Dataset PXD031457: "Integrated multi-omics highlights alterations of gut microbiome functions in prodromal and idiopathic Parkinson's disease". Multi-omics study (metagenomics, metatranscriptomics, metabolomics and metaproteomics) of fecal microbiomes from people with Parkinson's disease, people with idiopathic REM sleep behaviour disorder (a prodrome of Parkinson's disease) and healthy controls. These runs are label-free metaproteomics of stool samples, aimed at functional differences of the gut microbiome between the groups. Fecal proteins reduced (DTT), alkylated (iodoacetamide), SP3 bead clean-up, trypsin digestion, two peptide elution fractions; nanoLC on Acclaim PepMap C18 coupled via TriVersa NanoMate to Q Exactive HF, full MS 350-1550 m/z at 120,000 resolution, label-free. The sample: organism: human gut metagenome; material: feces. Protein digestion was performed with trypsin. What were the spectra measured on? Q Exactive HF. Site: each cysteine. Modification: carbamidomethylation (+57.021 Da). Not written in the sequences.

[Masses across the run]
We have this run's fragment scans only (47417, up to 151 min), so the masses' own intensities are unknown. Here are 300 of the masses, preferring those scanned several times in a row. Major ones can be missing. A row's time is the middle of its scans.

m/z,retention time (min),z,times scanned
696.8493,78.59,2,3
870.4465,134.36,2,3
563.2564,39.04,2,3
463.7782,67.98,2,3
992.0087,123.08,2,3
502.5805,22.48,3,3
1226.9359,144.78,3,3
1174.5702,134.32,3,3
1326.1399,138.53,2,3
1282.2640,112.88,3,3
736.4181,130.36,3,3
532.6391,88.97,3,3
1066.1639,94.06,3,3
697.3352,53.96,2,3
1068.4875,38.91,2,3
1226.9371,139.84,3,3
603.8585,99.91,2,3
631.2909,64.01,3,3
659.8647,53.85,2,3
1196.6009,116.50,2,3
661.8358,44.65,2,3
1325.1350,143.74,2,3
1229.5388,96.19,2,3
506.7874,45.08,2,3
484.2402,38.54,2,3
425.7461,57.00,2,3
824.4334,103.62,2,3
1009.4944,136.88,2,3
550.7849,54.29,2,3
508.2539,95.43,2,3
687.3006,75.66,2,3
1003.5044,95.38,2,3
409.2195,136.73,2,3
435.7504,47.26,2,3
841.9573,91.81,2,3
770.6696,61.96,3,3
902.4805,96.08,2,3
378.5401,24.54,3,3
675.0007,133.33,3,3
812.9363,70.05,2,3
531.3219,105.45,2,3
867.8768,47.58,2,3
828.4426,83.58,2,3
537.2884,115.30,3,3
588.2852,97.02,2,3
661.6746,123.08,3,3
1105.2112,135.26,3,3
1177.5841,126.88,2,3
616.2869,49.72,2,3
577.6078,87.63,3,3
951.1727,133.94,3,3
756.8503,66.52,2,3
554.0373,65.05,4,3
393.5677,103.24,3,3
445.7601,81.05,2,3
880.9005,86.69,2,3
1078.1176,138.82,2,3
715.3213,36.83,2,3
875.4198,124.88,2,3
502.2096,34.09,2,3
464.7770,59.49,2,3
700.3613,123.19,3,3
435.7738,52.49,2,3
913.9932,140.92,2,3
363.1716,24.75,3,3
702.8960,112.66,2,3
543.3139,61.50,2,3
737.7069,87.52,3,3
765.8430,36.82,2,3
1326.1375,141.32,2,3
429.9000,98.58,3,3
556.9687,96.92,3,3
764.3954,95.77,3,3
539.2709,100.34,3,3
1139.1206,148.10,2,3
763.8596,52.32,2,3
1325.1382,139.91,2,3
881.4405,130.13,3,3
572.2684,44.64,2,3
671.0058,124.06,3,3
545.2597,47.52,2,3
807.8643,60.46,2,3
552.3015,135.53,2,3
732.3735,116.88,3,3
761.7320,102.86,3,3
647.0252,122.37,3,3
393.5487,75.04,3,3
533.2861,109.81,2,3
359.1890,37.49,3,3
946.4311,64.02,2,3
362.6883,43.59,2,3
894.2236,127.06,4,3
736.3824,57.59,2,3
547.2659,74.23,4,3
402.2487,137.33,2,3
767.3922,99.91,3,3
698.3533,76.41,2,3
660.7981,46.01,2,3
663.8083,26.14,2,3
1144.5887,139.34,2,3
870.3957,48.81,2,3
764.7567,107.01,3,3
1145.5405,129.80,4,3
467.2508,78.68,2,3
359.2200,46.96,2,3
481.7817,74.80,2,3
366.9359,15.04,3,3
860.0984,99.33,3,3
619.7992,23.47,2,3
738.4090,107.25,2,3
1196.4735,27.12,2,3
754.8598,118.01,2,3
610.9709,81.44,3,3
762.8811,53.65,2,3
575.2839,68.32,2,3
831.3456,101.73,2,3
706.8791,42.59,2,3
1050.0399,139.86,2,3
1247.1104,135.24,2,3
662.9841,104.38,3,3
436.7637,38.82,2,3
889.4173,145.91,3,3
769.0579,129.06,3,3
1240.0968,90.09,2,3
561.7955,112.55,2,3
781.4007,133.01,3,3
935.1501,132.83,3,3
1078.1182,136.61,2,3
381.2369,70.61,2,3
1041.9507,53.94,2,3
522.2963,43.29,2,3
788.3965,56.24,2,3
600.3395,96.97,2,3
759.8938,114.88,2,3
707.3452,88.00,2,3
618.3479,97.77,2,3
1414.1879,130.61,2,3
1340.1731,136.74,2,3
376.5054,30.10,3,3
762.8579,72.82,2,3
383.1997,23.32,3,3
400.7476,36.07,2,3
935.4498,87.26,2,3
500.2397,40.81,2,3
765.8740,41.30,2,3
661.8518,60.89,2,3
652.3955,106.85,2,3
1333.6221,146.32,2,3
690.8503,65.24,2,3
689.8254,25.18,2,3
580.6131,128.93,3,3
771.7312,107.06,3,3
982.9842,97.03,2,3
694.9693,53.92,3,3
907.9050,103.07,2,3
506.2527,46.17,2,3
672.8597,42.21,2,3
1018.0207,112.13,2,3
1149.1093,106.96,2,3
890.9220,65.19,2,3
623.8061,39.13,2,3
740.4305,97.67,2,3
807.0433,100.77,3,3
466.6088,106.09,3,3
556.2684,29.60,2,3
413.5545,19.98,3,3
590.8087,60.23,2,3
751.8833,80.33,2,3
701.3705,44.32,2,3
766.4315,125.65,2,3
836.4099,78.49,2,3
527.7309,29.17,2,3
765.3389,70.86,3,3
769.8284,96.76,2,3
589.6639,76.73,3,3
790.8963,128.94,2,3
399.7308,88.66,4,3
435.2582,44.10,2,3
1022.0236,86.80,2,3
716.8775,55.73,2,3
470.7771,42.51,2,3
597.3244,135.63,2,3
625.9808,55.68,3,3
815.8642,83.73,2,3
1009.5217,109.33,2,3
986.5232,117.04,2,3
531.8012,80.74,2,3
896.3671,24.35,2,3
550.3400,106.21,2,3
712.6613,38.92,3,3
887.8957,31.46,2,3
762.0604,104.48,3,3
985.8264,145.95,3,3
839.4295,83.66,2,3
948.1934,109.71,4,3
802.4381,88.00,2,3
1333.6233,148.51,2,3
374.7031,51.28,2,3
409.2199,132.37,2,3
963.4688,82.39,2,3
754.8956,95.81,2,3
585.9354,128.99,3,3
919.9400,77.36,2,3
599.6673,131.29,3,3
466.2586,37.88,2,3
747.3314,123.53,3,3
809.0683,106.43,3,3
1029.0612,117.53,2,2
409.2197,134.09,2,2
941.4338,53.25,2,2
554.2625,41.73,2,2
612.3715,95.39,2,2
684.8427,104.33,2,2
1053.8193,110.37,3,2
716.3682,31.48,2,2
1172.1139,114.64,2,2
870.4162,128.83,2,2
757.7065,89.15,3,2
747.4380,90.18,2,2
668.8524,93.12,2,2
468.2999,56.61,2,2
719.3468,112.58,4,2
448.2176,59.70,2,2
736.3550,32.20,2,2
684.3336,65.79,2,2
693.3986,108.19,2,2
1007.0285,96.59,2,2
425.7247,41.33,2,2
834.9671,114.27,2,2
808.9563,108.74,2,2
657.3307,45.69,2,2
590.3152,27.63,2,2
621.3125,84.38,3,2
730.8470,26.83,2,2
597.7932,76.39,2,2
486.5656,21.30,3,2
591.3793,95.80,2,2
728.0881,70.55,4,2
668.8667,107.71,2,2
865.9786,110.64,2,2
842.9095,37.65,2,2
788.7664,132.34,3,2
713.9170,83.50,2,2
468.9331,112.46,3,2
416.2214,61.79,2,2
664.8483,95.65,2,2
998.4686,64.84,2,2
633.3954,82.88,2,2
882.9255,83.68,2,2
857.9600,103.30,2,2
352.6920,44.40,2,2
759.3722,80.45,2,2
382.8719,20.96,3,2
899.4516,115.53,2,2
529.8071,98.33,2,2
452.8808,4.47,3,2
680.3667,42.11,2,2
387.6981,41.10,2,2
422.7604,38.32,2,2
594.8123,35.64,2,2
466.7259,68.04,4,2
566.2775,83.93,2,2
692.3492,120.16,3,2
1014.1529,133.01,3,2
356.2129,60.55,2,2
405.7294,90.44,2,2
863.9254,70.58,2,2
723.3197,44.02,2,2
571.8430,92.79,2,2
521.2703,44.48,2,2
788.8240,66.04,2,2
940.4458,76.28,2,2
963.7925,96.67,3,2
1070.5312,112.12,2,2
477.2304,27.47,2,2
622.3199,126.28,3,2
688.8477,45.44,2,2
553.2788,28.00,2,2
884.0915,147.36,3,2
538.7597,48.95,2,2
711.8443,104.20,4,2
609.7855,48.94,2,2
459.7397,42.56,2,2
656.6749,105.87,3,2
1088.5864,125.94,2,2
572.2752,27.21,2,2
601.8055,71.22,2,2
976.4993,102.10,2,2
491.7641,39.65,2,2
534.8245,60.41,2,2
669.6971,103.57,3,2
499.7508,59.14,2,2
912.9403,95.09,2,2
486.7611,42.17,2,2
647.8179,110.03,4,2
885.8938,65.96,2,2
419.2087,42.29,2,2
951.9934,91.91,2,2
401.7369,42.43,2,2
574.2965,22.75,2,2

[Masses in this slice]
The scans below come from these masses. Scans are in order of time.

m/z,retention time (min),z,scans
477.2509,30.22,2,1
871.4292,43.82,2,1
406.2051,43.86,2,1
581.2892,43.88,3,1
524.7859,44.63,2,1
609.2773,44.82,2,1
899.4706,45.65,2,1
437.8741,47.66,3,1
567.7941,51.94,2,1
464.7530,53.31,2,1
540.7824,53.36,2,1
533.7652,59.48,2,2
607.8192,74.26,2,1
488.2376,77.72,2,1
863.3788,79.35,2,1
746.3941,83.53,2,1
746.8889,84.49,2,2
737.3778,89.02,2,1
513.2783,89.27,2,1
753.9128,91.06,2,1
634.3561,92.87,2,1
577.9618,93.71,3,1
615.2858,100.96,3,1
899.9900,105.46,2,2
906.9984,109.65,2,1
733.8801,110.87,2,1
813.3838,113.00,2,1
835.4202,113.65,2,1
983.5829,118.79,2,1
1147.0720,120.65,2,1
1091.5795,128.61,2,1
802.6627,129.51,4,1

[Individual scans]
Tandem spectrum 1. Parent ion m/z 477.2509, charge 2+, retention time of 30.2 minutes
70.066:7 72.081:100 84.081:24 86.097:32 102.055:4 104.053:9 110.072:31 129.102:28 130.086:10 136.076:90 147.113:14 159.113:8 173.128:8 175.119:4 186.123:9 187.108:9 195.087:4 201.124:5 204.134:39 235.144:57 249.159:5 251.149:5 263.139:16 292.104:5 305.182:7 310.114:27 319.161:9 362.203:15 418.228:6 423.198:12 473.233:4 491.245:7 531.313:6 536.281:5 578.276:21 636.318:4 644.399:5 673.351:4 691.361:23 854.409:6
Best hit: VYLSEGTGK
Probability correct: 99%
Marked peaks: 72.081 -> immonium V, 84.081 -> immonium K-NH3, 86.097 -> immonium L/I, 102.055 -> immonium E, 129.102 -> y1-H2O, 130.086 -> y1-NH3, 136.076 -> immonium Y, 147.113 -> y1, 173.128 -> int. LS-CO, 186.123 -> y2-H2O, 187.108 -> y2-NH3, 201.124 -> int. LS, 204.134 -> y2, 235.144 -> a2, 263.139 -> b2, 305.182 -> y3, 362.203 -> y4, 473.233 -> y5-H2O, 491.245 -> y5, 578.276 -> y6, 673.351 -> y7-H2O, 691.361 -> y7

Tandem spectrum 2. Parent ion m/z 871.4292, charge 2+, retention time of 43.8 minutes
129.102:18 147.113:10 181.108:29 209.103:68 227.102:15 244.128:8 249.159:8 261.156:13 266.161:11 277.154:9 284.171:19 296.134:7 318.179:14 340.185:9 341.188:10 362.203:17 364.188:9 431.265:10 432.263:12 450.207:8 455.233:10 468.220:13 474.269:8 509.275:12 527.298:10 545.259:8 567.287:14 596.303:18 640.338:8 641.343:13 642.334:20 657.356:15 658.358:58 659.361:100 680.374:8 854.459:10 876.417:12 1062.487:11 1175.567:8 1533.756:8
Best hit: HASTAVIADSFDKDHK
Probability correct: 99%
Marked peaks: 129.102 -> y1-H2O, 147.113 -> y1, 181.108 -> a2, 209.103 -> b2, 266.161 -> y2-H2O, 284.171 -> y2, 296.134 -> b3, 450.207 -> b5-H2O, 468.220 -> b5, 527.298 -> y4, 567.287 -> b6, 680.374 -> b7, 876.417 -> y7, 1062.487 -> y9, 1175.567 -> y10, 1533.756 -> y14

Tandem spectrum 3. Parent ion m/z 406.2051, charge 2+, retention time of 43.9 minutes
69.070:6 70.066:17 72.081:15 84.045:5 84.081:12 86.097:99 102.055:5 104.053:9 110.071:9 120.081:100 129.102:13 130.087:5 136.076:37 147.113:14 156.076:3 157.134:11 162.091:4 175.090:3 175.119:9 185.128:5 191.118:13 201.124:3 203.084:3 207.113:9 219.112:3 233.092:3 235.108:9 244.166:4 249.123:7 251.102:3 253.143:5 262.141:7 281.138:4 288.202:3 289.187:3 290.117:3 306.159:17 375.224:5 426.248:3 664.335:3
Best hit: FSAMLDK
Probability correct: 80%
Marked peaks: 84.081 -> immonium K-NH3, 86.097 -> immonium L/I, 104.053 -> immonium M, 120.081 -> immonium F, 129.102 -> y1-H2O, 130.087 -> y1-NH3, 147.113 -> y1, 175.090 -> int. AM-CO, 203.084 -> int. AM, 207.113 -> a2, 235.108 -> b2, 262.141 -> y2, 290.117 -> int. SAM, 375.224 -> y3, 664.335 -> y6

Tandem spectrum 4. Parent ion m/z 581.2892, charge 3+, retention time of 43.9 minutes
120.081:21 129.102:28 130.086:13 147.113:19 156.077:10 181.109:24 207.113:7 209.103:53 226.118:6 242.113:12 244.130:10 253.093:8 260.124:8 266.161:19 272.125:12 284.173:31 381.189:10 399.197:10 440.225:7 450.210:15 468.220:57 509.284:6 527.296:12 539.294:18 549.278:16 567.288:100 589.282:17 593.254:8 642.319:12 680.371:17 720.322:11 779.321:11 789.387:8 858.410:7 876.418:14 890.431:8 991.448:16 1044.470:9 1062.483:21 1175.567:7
Same neutral mass as scan 2, in a different charge state and at about the same time. Recurring here: scan 2's b6, b7, y1, y2, y4, y7, y9 and y10.
Best hit: HASTAVIADSFDKDHK
Probability correct: 99%
Marked peaks: 120.081 -> immonium F, 129.102 -> y1-H2O, 130.086 -> y1-NH3, 147.113 -> y1, 181.109 -> a2, 209.103 -> b2, 242.113 -> int. AST-H2O, 244.130 -> int. DK, 253.093 -> int. DH, 260.124 -> int. AST, 266.161 -> y2-H2O, 284.173 -> y2, 381.189 -> y3-H2O, 399.197 -> y3, 440.225 -> a5, 450.210 -> b5-H2O, 468.220 -> b5, 509.284 -> y4-H2O, 527.296 -> y4, 539.294 -> a6, 549.278 -> b6-H2O, 567.288 -> b6, 642.319 -> y5, 680.371 -> b7, 789.387 -> y6, 858.410 -> y7-H2O, 876.418 -> y7, 991.448 -> y8, 1044.470 -> y9-H2O, 1062.483 -> y9, 1175.567 -> y10

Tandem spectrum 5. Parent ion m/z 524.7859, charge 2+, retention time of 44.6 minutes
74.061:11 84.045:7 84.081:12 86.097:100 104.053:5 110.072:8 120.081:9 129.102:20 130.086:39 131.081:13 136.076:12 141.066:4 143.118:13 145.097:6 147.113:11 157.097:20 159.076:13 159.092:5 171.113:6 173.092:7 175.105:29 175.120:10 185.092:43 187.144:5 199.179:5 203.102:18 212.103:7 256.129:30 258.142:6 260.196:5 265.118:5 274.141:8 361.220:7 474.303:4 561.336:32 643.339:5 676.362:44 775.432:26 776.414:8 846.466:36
Best hit: TTAVDSISVR
Probability correct: 99%
Marked peaks: 74.061 -> a1, 86.097 -> immonium L/I, 143.118 -> int. AV-CO, 145.097 -> int. TA-CO, 171.113 -> int. AV, 173.092 -> int. TA, 175.105 -> a2, 175.120 -> y1, 185.092 -> b2-H2O, 203.102 -> b2, 256.129 -> b3-H2O, 274.141 -> b3, 361.220 -> y3, 474.303 -> y4, 561.336 -> y5, 676.362 -> y6, 775.432 -> y7, 846.466 -> y8

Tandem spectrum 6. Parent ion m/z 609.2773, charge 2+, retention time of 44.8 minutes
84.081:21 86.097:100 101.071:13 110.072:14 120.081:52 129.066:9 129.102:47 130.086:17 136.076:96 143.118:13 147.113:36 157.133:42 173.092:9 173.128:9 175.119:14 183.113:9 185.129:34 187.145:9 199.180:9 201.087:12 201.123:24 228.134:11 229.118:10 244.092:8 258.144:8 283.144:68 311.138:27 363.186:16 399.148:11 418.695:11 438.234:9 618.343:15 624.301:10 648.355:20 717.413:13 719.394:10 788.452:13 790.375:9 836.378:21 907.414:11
Best hit: YFAPDGEYQK
Probability correct: 85%
Marked peaks: 84.081 -> immonium K-NH3, 101.071 -> immonium Q, 120.081 -> immonium F, 129.102 -> y1-H2O, 130.086 -> y1-NH3, 136.076 -> immonium Y, 147.113 -> y1, 258.144 -> y2-NH3, 283.144 -> a2, 311.138 -> b2, 399.148 -> int. PDGE, 418.695 -> y7++, 438.234 -> y3, 624.301 -> y5, 836.378 -> y7, 907.414 -> y8

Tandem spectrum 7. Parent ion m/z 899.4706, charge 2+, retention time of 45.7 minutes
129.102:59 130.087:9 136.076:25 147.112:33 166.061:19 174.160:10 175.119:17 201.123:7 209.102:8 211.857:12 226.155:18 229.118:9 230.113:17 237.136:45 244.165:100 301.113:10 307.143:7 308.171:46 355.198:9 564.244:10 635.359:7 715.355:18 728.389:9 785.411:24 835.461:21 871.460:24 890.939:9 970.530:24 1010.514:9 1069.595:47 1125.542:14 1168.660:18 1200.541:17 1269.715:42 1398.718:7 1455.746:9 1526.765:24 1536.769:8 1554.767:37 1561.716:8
Best hit: LDNGETVVVRPSGTEPK
Probability correct: 99%
Marked peaks: 129.102 -> y1-H2O, 130.087 -> y1-NH3, 147.112 -> y1, 201.123 -> a2, 226.155 -> y2-H2O, 229.118 -> b2, 244.165 -> y2, 301.113 -> int. NGE, 355.198 -> y3-H2O, 635.359 -> y12++, 715.355 -> y7, 728.389 -> y14++, 785.411 -> y15++, 871.460 -> y8, 970.530 -> y9, 1069.595 -> y10, 1168.660 -> y11, 1269.715 -> y12, 1526.765 -> a15, 1536.769 -> b15-H2O, 1554.767 -> b15

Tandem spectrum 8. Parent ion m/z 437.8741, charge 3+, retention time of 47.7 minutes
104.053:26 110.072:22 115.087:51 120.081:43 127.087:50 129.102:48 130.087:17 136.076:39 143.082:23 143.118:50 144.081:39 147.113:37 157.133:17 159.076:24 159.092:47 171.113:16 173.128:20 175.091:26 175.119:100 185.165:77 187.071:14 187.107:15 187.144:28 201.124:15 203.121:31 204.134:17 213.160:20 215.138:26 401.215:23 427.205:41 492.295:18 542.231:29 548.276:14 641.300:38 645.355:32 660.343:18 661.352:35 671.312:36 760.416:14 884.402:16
Best hit: AAVDAGWVDHDR
Probability correct: 99%
Marked peaks: 110.072 -> immonium H, 115.087 -> a2, 143.082 -> b2, 159.092 -> immonium W, 175.119 -> y1, 427.205 -> y3, 542.231 -> y4, 641.300 -> y5, 671.312 -> b7, 884.402 -> y7

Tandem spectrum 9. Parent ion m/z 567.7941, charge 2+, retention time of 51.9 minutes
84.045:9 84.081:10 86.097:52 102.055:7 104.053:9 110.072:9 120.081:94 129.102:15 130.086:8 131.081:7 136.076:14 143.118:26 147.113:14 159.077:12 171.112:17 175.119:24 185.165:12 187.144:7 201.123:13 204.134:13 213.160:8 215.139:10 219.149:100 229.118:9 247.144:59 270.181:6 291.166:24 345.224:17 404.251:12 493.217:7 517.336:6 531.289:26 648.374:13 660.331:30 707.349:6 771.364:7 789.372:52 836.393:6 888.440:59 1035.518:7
Best hit: no reliable match

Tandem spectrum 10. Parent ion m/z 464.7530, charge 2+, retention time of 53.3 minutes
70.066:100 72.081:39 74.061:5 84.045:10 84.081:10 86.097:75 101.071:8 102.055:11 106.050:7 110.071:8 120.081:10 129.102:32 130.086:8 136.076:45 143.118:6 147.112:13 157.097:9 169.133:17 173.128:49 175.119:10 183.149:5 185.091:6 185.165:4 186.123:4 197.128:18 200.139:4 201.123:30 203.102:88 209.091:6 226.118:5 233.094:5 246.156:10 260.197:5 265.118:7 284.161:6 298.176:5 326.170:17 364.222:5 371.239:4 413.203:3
Best hit: no peptide assigned

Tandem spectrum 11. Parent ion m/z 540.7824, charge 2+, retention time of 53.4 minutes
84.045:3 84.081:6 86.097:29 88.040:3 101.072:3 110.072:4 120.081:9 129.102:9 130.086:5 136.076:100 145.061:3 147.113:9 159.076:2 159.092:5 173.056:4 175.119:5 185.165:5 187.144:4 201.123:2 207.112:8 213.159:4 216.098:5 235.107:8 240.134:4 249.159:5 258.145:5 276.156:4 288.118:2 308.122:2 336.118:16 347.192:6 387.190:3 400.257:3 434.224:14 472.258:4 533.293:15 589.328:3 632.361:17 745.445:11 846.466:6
Best hit: DGYLVVSAEK
Probability correct: 99%
Marked peaks: 84.045 -> immonium E-H2O, 84.081 -> immonium K-NH3, 86.097 -> immonium L/I, 88.040 -> a1, 129.102 -> y1-H2O, 130.086 -> y1-NH3, 136.076 -> immonium Y, 145.061 -> a2, 147.113 -> y1, 159.076 -> int. SA, 173.056 -> b2, 185.165 -> int. LV-CO, 213.159 -> int. LV, 258.145 -> y2-H2O, 276.156 -> y2, 288.118 -> int. SAE, 308.122 -> a3, 336.118 -> b3, 347.192 -> y3, 387.190 -> int. VSAE, 434.224 -> y4, 533.293 -> y5, 632.361 -> y6, 745.445 -> y7

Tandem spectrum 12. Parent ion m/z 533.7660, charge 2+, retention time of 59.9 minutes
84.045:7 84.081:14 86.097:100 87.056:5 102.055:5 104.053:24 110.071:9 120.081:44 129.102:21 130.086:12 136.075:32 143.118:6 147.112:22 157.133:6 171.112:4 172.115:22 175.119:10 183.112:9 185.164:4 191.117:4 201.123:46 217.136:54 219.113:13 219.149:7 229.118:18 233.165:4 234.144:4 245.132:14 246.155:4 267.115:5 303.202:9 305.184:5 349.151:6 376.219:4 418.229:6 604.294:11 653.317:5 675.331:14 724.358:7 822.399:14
Best hit: MLFAGEDGVK
Probability correct: 99%
Marked peaks: 84.045 -> immonium E-H2O, 84.081 -> immonium K-NH3, 86.097 -> immonium L/I, 102.055 -> immonium E, 104.053 -> immonium M, 120.081 -> immonium F, 129.102 -> y1-H2O, 130.086 -> y1-NH3, 147.112 -> y1, 191.117 -> int. FA-CO, 217.136 -> a2, 219.113 -> int. FA, 245.132 -> b2, 303.202 -> y3, 418.229 -> y4, 604.294 -> y6, 675.331 -> y7, 822.399 -> y8

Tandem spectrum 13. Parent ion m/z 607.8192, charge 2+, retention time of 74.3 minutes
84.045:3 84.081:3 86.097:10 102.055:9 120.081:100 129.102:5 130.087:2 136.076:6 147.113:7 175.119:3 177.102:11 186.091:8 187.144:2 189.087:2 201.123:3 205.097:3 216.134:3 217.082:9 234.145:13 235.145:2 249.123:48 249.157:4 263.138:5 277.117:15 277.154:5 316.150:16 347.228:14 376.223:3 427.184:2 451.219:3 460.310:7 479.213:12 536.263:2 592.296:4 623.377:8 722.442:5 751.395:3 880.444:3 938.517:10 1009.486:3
Best hit: FESEVYILSK
Probability correct: 99%
Marked peaks: 84.045 -> immonium E-H2O, 84.081 -> immonium K-NH3, 86.097 -> immonium L/I, 102.055 -> immonium E, 120.081 -> immonium F, 129.102 -> y1-H2O, 130.087 -> y1-NH3, 136.076 -> immonium Y, 147.113 -> y1, 189.087 -> int. ES-CO, 201.123 -> int. LS, 216.134 -> y2-H2O, 217.082 -> int. ES, 234.145 -> y2, 235.145 -> int. VY-CO, 249.123 -> a2, 249.157 -> int. YI-CO, 263.138 -> int. VY, 277.117 -> b2, 277.154 -> int. YI, 316.150 -> int. SEV, 347.228 -> y3, 376.223 -> int. VYI, 460.310 -> y4, 479.213 -> int. SEVY, 623.377 -> y5, 722.442 -> y6, 938.517 -> y8

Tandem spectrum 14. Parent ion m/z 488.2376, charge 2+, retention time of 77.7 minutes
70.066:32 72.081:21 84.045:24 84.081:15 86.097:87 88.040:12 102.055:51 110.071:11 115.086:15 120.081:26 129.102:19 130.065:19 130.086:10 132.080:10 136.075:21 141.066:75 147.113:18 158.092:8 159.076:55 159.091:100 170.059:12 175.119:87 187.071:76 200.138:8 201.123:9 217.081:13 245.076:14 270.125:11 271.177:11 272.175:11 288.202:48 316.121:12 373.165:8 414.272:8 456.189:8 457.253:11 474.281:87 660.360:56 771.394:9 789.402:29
Best hit: ADEWWLR
Probability correct: 99%
Marked peaks: 84.045 -> immonium E-H2O, 86.097 -> immonium L/I, 88.040 -> immonium D, 102.055 -> immonium E, 158.092 -> y1-NH3, 159.076 -> a2, 159.091 -> immonium W, 175.119 -> y1, 187.071 -> b2, 217.081 -> int. DE-CO, 245.076 -> int. DE, 271.177 -> y2-NH3, 288.202 -> y2, 373.165 -> int. WW, 457.253 -> y3-NH3, 474.281 -> y3, 660.360 -> y4, 771.394 -> y5-H2O, 789.402 -> y5

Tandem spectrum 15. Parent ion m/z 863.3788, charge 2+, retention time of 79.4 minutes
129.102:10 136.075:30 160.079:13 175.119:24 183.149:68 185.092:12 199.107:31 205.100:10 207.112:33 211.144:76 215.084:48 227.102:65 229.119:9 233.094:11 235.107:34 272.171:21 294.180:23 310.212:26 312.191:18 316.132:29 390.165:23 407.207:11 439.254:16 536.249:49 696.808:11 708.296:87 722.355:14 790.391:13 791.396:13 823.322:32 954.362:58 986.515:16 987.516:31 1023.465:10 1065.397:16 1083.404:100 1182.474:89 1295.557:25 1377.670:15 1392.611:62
Best hit: MTTPLVEMDGDEMTR
Probability correct: 99%
Marked peaks: 175.119 -> y1, 183.149 -> int. PL-CO, 199.107 -> int. TP, 205.100 -> a2, 211.144 -> int. PL, 215.084 -> b2-H2O, 229.119 -> int. VE, 233.094 -> b2, 294.180 -> int. TPL-H2O, 310.212 -> int. PLV, 312.191 -> int. TPL, 316.132 -> b3-H2O, 407.207 -> y3, 439.254 -> int. PLVE, 536.249 -> y4, 696.808 -> y12++, 708.296 -> y6, 823.322 -> y7, 954.362 -> y8, 1065.397 -> y9-H2O, 1083.404 -> y9, 1182.474 -> y10, 1295.557 -> y11, 1392.611 -> y12

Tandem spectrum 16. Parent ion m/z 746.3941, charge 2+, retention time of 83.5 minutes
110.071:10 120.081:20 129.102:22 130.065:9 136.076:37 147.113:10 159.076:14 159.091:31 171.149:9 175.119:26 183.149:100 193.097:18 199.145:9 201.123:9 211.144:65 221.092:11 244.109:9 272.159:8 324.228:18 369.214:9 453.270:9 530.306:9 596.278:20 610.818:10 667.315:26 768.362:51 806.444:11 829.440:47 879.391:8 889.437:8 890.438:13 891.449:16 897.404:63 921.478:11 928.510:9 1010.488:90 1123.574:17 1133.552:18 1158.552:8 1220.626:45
Best hit: TGLPILETASYNGR
Probability correct: 99%
Marked peaks: 136.076 -> immonium Y, 159.076 -> b2, 175.119 -> y1, 183.149 -> int. LP-CO, 211.144 -> int. LP, 272.159 -> b3, 324.228 -> int. LPI, 369.214 -> b4, 453.270 -> int. PILE, 596.278 -> y5, 610.818 -> y11++, 667.315 -> y6, 768.362 -> y7, 879.391 -> y8-H2O, 897.404 -> y8, 1010.488 -> y9, 1123.574 -> y10, 1220.626 -> y11

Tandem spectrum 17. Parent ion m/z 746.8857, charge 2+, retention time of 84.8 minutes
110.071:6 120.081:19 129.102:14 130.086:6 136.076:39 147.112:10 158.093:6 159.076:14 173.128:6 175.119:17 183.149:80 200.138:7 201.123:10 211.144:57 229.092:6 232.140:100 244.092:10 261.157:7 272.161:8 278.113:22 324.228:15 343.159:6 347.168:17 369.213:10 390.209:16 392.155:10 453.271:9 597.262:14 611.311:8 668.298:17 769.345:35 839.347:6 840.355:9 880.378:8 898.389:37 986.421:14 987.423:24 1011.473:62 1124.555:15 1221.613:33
Compared with scan 16, the neutral mass is about 0.98 Da heavier. Shared peaks include scan 16's b2, b3, b4 and y1. Shifted by that mass: scan 16's y5 to 597.262, y6 to 668.298, y7 to 769.345, y8 to 898.389, y9 to 1011.473.
Best hit: TGLPILETASYN(deam)GR
Probability correct: 99%
Marked peaks: 136.076 -> immonium Y, 158.093 -> y1-NH3, 159.076 -> b2, 175.119 -> y1, 183.149 -> int. LP-CO, 211.144 -> int. LP, 232.140 -> y2, 272.161 -> b3, 324.228 -> int. LPI, 347.168 -> y3, 369.213 -> b4, 453.271 -> int. PILE, 597.262 -> y5, 611.311 -> y11++, 668.298 -> y6, 769.345 -> y7, 880.378 -> y8-H2O, 898.389 -> y8, 1011.473 -> y9, 1124.555 -> y10, 1221.613 -> y11

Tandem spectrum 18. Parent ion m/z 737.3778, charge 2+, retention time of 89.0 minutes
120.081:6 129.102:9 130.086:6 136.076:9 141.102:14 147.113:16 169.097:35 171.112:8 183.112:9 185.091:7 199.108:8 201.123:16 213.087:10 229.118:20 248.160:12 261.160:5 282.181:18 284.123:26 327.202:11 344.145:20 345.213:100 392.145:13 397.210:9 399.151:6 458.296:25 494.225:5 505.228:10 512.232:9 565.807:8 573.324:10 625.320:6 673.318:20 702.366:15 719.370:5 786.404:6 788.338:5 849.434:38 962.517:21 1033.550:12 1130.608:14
Best hit: LDDPALFEDIPTK
Probability correct: 99%
Marked peaks: 120.081 -> immonium F, 129.102 -> y1-H2O, 130.086 -> y1-NH3, 141.102 -> int. PA-CO, 147.113 -> y1, 169.097 -> int. PA, 171.112 -> int. PT-CO, 185.091 -> int. DP-CO, 199.108 -> int. PT, 201.123 -> a2, 213.087 -> int. DP, 229.118 -> b2, 248.160 -> y2, 261.160 -> int. LF, 282.181 -> int. PAL, 284.123 -> int. DPA, 327.202 -> y3-H2O, 344.145 -> b3, 345.213 -> y3, 392.145 -> int. FED, 397.210 -> int. DPAL, 399.151 -> int. DDPA, 458.296 -> y4, 494.225 -> b5-H2O, 505.228 -> int. LFED, 512.232 -> b5, 565.807 -> y10++, 573.324 -> y5, 625.320 -> b6, 673.318 -> int. PALFED, 702.366 -> y6, 849.434 -> y7, 962.517 -> y8, 1033.550 -> y9, 1130.608 -> y10

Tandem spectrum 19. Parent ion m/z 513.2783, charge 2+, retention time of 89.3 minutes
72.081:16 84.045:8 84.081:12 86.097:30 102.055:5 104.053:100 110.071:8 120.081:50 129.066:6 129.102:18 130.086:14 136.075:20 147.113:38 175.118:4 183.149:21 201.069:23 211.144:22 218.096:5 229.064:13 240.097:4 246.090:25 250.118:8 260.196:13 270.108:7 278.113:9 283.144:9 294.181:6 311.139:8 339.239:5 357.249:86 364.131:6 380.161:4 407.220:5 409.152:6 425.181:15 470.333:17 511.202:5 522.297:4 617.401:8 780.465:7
Best hit: MNYFLPLK
Probability correct: 99%
Marked peaks: 84.081 -> immonium K-NH3, 86.097 -> immonium L/I, 104.053 -> immonium M, 120.081 -> immonium F, 129.102 -> y1-H2O, 130.086 -> y1-NH3, 136.075 -> immonium Y, 147.113 -> y1, 183.149 -> int. LP-CO, 211.144 -> int. LP, 218.096 -> a2, 229.064 -> b2-NH3, 246.090 -> b2, 250.118 -> int. NY-CO, 260.196 -> y2, 278.113 -> int. NY, 283.144 -> int. YF-CO, 311.139 -> int. YF, 339.239 -> y3-H2O, 357.249 -> y3, 409.152 -> b3, 425.181 -> int. NYF, 470.333 -> y4, 617.401 -> y5, 780.465 -> y6

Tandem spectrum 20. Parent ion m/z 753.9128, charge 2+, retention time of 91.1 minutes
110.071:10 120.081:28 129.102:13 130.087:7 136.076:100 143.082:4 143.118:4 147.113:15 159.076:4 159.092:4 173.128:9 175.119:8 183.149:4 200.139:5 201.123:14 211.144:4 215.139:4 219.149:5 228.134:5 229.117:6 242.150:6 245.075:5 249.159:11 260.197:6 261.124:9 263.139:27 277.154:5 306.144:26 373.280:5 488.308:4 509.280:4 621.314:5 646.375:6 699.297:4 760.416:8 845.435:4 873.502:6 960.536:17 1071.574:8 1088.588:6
Best hit: AAYLQSLNSADLLK
Probability correct: 99%
Marked peaks: 129.102 -> y1-H2O, 130.087 -> y1-NH3, 136.076 -> immonium Y, 143.082 -> b2, 147.113 -> y1, 159.076 -> int. SA, 173.128 -> int. SL-CO, 200.139 -> int. LN-CO, 201.123 -> int. SL, 228.134 -> int. LN, 229.117 -> int. DL, 242.150 -> int. LQ, 249.159 -> int. YL-CO, 260.197 -> y2, 277.154 -> int. YL, 306.144 -> b3, 373.280 -> y3, 488.308 -> y4, 646.375 -> y6, 760.416 -> y7, 873.502 -> y8, 960.536 -> y9, 1071.574 -> y10-NH3, 1088.588 -> y10

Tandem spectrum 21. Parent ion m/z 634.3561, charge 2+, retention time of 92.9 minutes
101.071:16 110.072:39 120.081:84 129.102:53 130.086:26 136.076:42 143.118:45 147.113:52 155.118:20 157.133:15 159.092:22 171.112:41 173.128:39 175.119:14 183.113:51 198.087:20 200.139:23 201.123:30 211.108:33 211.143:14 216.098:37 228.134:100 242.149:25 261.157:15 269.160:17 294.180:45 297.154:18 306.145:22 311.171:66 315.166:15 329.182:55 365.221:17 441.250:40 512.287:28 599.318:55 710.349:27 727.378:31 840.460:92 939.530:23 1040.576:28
Best hit: no confident match
Seems to contain ions of: TNTILQSAFFK, charge 2, m/z 635.34; its peaks: 147.113 -> y1, 216.098 -> b2, 294.180 -> y2, 441.250 -> y3, 512.287 -> y4, 599.318 -> y5, 727.378 -> y6, 840.460 -> y7

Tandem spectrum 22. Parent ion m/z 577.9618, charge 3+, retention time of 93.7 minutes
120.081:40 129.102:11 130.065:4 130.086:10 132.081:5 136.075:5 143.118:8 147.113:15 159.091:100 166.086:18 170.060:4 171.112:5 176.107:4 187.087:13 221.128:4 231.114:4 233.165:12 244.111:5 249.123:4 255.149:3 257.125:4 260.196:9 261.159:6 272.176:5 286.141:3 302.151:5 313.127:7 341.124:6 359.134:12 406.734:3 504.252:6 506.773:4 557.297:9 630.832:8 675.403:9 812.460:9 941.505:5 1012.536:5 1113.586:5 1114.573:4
Best hit: DGWLFTAEHTQSVLK
Probability correct: 99%
Marked peaks: 120.081 -> immonium F, 129.102 -> y1-H2O, 130.086 -> y1-NH3, 147.113 -> y1, 159.091 -> immonium W, 221.128 -> int. FT-CO, 231.114 -> int. FT-H2O, 233.165 -> int. LF-CO, 249.123 -> int. FT, 260.196 -> y2, 261.159 -> int. LF, 341.124 -> b3-H2O, 359.134 -> b3, 406.734 -> y7++, 506.773 -> y9++, 557.297 -> y10++, 630.832 -> y11++, 675.403 -> y6, 812.460 -> y7, 941.505 -> y8, 1012.536 -> y9, 1113.586 -> y10

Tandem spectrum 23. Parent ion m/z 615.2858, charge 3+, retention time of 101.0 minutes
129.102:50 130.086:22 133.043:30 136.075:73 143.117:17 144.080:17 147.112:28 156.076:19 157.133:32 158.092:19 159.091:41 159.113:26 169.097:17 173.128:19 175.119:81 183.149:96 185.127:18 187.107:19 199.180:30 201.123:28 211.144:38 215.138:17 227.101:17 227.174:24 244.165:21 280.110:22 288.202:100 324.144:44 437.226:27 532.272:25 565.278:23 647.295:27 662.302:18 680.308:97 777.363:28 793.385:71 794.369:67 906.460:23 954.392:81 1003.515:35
Best hit: WHIQDPICFDEDLR
Probability correct: 99%
Marked peaks: 133.043 -> immonium C(cam), 158.092 -> y1-NH3, 159.091 -> immonium W, 175.119 -> y1, 183.149 -> int. PI-CO, 211.144 -> int. PI, 288.202 -> y2, 324.144 -> b2, 437.226 -> b3, 532.272 -> y4, 565.278 -> b4, 647.295 -> y5, 662.302 -> b5-H2O, 680.308 -> b5, 777.363 -> b6, 794.369 -> y6, 954.392 -> y7

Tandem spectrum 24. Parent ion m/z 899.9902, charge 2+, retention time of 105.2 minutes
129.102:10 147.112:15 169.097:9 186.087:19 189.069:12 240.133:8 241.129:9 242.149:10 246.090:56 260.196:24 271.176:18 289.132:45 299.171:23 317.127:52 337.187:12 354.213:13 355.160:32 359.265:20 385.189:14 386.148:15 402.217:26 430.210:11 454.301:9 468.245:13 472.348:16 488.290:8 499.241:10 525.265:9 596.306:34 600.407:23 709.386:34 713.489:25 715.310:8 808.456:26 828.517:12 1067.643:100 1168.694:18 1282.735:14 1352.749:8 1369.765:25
Best hit: MGGALSNTPAADLGAIVIK
Probability correct: 99%
Marked peaks: 129.102 -> y1-H2O, 147.112 -> y1, 169.097 -> int. PA, 186.087 -> int. GGA, 189.069 -> b2, 240.133 -> int. PAA, 242.149 -> int. GAL, 246.090 -> b3, 260.196 -> y2, 289.132 -> a4, 299.171 -> int. GGAL, 317.127 -> b4, 355.160 -> int. PAAD, 359.265 -> y3, 402.217 -> a5, 430.210 -> b5, 468.245 -> int. PAADL, 472.348 -> y4, 525.265 -> int. PAADLG, 600.407 -> y6, 713.489 -> y7, 715.310 -> b8-NH3, 828.517 -> y8, 1067.643 -> y11, 1168.694 -> y12, 1282.735 -> y13, 1352.749 -> y14-NH3, 1369.765 -> y14

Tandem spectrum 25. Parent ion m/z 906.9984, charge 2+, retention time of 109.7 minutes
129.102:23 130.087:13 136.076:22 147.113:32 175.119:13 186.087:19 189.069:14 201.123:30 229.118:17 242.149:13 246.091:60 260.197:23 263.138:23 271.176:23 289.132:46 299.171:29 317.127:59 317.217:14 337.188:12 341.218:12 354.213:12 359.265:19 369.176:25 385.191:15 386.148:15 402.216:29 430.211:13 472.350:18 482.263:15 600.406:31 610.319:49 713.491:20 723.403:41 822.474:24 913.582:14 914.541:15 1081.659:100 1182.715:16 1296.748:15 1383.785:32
Best hit: no confident match

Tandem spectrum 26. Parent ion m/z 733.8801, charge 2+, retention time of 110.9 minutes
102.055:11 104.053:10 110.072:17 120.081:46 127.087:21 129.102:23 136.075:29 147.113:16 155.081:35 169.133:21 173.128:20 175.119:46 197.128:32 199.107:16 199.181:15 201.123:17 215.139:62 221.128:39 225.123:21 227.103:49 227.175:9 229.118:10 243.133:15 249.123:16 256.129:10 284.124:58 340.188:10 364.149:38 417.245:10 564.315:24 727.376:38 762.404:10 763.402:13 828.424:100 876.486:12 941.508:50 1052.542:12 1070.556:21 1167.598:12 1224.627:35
Best hit: ELGPEITYFLER
Probability correct: 99%
Marked peaks: 102.055 -> a1, 120.081 -> immonium F, 127.087 -> int. GP-CO, 136.075 -> immonium Y, 155.081 -> int. GP, 175.119 -> y1, 199.107 -> int. PE-CO, 215.139 -> a2, 225.123 -> b2-H2O, 227.103 -> int. PE, 243.133 -> b2, 284.124 -> int. GPE, 340.188 -> int. PEI, 417.245 -> y3, 564.315 -> y4, 727.376 -> y5, 828.424 -> y6, 941.508 -> y7, 1052.542 -> y8-H2O, 1070.556 -> y8, 1167.598 -> y9, 1224.627 -> y10

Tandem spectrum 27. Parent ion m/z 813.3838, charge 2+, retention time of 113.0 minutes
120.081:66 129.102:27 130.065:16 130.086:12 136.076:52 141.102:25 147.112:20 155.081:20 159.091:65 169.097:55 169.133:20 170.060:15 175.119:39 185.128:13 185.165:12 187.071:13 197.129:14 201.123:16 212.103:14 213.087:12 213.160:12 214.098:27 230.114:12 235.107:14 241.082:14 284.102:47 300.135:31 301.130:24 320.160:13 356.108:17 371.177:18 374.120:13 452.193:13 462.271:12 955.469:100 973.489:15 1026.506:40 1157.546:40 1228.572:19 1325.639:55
Best hit: WNPAMAPYIFMER
Probability correct: 99%
Marked peaks: 120.081 -> immonium F, 136.076 -> immonium Y, 141.102 -> int. PA-CO, 159.091 -> immonium W, 169.097 -> int. PA, 175.119 -> y1, 212.103 -> int. NP, 284.102 -> b2-NH3, 300.135 -> int. PAM, 301.130 -> b2, 371.177 -> int. PAMA, 452.193 -> b4-NH3, 955.469 -> y7, 1026.506 -> y8, 1157.546 -> y9, 1228.572 -> y10, 1325.639 -> y11

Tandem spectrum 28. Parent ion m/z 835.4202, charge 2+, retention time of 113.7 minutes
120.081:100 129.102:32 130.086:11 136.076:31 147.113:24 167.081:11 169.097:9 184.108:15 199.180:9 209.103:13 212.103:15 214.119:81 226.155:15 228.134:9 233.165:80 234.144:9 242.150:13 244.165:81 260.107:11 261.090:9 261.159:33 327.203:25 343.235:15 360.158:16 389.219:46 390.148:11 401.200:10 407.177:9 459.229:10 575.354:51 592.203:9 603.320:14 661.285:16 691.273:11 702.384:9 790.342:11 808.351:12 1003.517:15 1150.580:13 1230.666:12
Best hit: FIQMFSDVVMEVPK
Probability correct: 99%
Marked peaks: 120.081 -> immonium F, 129.102 -> y1-H2O, 130.086 -> y1-NH3, 147.113 -> y1, 226.155 -> y2-H2O, 233.165 -> a2, 242.150 -> int. IQ, 244.165 -> y2, 260.107 -> int. QM, 261.090 -> int. ME, 261.159 -> b2, 343.235 -> y3, 360.158 -> int. VME, 389.219 -> b3, 401.200 -> int. SDVV, 407.177 -> int. QMF, 459.229 -> int. VVME, 603.320 -> y5, 702.384 -> y6, 1003.517 -> y9, 1150.580 -> y10

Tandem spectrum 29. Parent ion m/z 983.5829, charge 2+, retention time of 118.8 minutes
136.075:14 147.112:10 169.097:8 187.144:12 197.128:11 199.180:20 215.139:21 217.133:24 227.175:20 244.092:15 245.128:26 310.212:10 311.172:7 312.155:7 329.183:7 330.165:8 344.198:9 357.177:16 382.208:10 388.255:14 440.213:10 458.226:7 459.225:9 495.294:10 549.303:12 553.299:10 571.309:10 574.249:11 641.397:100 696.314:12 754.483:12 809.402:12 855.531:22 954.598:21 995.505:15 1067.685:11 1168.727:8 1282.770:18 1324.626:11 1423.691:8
Best hit: LTLDQINTLVTLPGVGALK
Probability correct: 99%
Marked peaks: 147.112 -> y1, 187.144 -> a2, 197.128 -> b2-H2O, 215.139 -> b2, 244.092 -> int. DQ, 310.212 -> b3-H2O, 311.172 -> int. PGVG, 312.155 -> int. TLD-H2O, 329.183 -> int. INT, 330.165 -> int. TLD, 357.177 -> int. LDQ, 382.208 -> int. PGVGA, 388.255 -> y4, 458.226 -> int. TLDQ, 495.294 -> int. PGVGAL, 553.299 -> b5-H2O, 571.309 -> b5, 641.397 -> y7, 754.483 -> y8, 855.531 -> y9, 954.598 -> y10, 1067.685 -> y11, 1168.727 -> y12, 1282.770 -> y13

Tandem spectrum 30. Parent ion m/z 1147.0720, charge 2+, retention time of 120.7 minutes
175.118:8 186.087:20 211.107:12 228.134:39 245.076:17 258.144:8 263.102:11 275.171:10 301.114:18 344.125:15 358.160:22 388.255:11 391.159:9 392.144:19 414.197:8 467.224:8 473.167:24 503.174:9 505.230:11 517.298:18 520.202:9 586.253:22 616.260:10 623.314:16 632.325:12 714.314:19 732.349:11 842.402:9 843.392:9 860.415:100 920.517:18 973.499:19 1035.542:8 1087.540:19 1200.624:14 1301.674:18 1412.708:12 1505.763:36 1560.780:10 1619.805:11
Best hit: VQFDELMQTLNLPMDELQK as its M+1 isotope
Probability correct: 99%
Marked peaks: 211.107 -> b2-NH3, 228.134 -> b2, 245.076 -> int. DE, 258.144 -> y2-NH3, 263.102 -> int. FD, 275.171 -> y2, 344.125 -> int. PMD, 358.160 -> int. DEL, 388.255 -> y3, 391.159 -> int. QFD, 392.144 -> int. FDE, 473.167 -> int. PMDE, 505.230 -> int. FDEL, 517.298 -> y4, 520.202 -> int. QFDE, 586.253 -> int. PMDEL, 632.325 -> y5, 714.314 -> int. PMDELQ, 732.349 -> b6, 842.402 -> y7-H2O, 843.392 -> y7-NH3, 860.415 -> y7, 973.499 -> y8, 1087.540 -> y9, 1200.624 -> y10, 1301.674 -> y11, 1412.708 -> y12-NH3, 1560.780 -> y13

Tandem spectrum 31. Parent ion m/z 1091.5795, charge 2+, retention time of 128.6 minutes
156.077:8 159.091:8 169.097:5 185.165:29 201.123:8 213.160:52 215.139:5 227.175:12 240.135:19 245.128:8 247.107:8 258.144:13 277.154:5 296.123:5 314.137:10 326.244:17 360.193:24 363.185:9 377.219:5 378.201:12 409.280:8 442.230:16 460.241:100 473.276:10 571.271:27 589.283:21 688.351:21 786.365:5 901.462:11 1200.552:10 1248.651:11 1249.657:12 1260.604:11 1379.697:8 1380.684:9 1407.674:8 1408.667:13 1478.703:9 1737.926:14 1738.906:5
Best hit: VILYTLAFDMLNVVEPSEK as its M+1 isotope
Probability correct: 99%
Marked peaks: 185.165 -> a2, 213.160 -> b2, 215.139 -> int. TL, 227.175 -> int. IL, 258.144 -> y2-H2O, 277.154 -> int. LY, 296.123 -> int. EPS-H2O, 314.137 -> int. EPS, 326.244 -> b3, 360.193 -> int. LYT-H2O, 363.185 -> y3, 378.201 -> int. LYT, 442.230 -> y4-H2O, 460.241 -> y4, 571.271 -> y5-H2O, 589.283 -> y5, 688.351 -> y6, 901.462 -> y8, 1260.604 -> y11, 1407.674 -> y12, 1408.667 -> y12 M+1

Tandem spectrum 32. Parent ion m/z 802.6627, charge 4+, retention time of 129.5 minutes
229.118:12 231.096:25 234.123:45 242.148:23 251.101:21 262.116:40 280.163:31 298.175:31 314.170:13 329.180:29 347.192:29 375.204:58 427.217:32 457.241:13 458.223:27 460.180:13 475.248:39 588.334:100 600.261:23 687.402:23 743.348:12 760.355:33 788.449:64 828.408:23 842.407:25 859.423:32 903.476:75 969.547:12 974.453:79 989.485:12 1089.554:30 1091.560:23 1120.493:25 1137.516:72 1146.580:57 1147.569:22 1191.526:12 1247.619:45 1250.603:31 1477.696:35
Best hit: NFIQQEVDYIVLAPVTETGWDTVLQEAK as its M+1 isotope
Probability correct: 99%
Marked peaks: 229.118 -> int. EV, 231.096 -> int. TE, 234.123 -> a2, 242.148 -> int. IQ, 262.116 -> b2, 280.163 -> int. PVT-H2O, 298.175 -> int. PVT, 329.180 -> y3-H2O, 347.192 -> y3, 375.204 -> b3, 427.217 -> int. PVTE, 457.241 -> y4-H2O, 458.223 -> y4-NH3, 460.180 -> int. TGWD, 475.248 -> y4, 588.334 -> y5, 687.402 -> y6, 760.355 -> b6, 788.449 -> y7, 828.408 -> y15-H2O++, 842.407 -> b7-NH3, 859.423 -> b7, 903.476 -> y8, 974.453 -> b8, 1089.554 -> y9, 1120.493 -> b9-NH3, 1137.516 -> b9, 1146.580 -> y10, 1247.619 -> y11, 1250.603 -> b10, 1477.696 -> y13

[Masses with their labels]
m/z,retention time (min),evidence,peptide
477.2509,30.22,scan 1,VYLSEGTGK
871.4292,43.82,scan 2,HASTAVIADSFDKDHK
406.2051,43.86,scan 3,FSAMLDK (uncertain)
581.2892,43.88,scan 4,HASTAVIADSFDKDHK
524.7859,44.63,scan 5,TTAVDSISVR
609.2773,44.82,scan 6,YFAPDGEYQK
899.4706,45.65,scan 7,LDNGETVVVRPSGTEPK
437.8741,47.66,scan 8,AAVDAGWVDHDR
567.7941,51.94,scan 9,unknown
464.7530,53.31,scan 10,unknown
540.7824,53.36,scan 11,DGYLVVSAEK
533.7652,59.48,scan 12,MLFAGEDGVK
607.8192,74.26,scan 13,FESEVYILSK
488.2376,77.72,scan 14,ADEWWLR
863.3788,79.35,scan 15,MTTPLVEMDGDEMTR
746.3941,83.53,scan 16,TGLPILETASYNGR
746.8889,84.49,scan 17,TGLPILETASYN(deam)GR
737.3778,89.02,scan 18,LDDPALFEDIPTK
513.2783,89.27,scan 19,MNYFLPLK
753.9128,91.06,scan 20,AAYLQSLNSADLLK
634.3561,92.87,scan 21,unknown
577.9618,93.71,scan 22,DGWLFTAEHTQSVLK
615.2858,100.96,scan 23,WHIQDPICFDEDLR
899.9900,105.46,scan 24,MGGALSNTPAADLGAIVIK
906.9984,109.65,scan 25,unknown
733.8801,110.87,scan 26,ELGPEITYFLER
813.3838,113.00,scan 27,WNPAMAPYIFMER
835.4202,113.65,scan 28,FIQMFSDVVMEVPK
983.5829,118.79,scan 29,LTLDQINTLVTLPGVGALK
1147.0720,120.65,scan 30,VQFDELMQTLNLPMDELQK as its M+1 isotope
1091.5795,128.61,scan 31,VILYTLAFDMLNVVEPSEK as its M+1 isotope
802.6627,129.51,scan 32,NFIQQEVDYIVLAPVTETGWDTVLQEAK as its M+1 isotope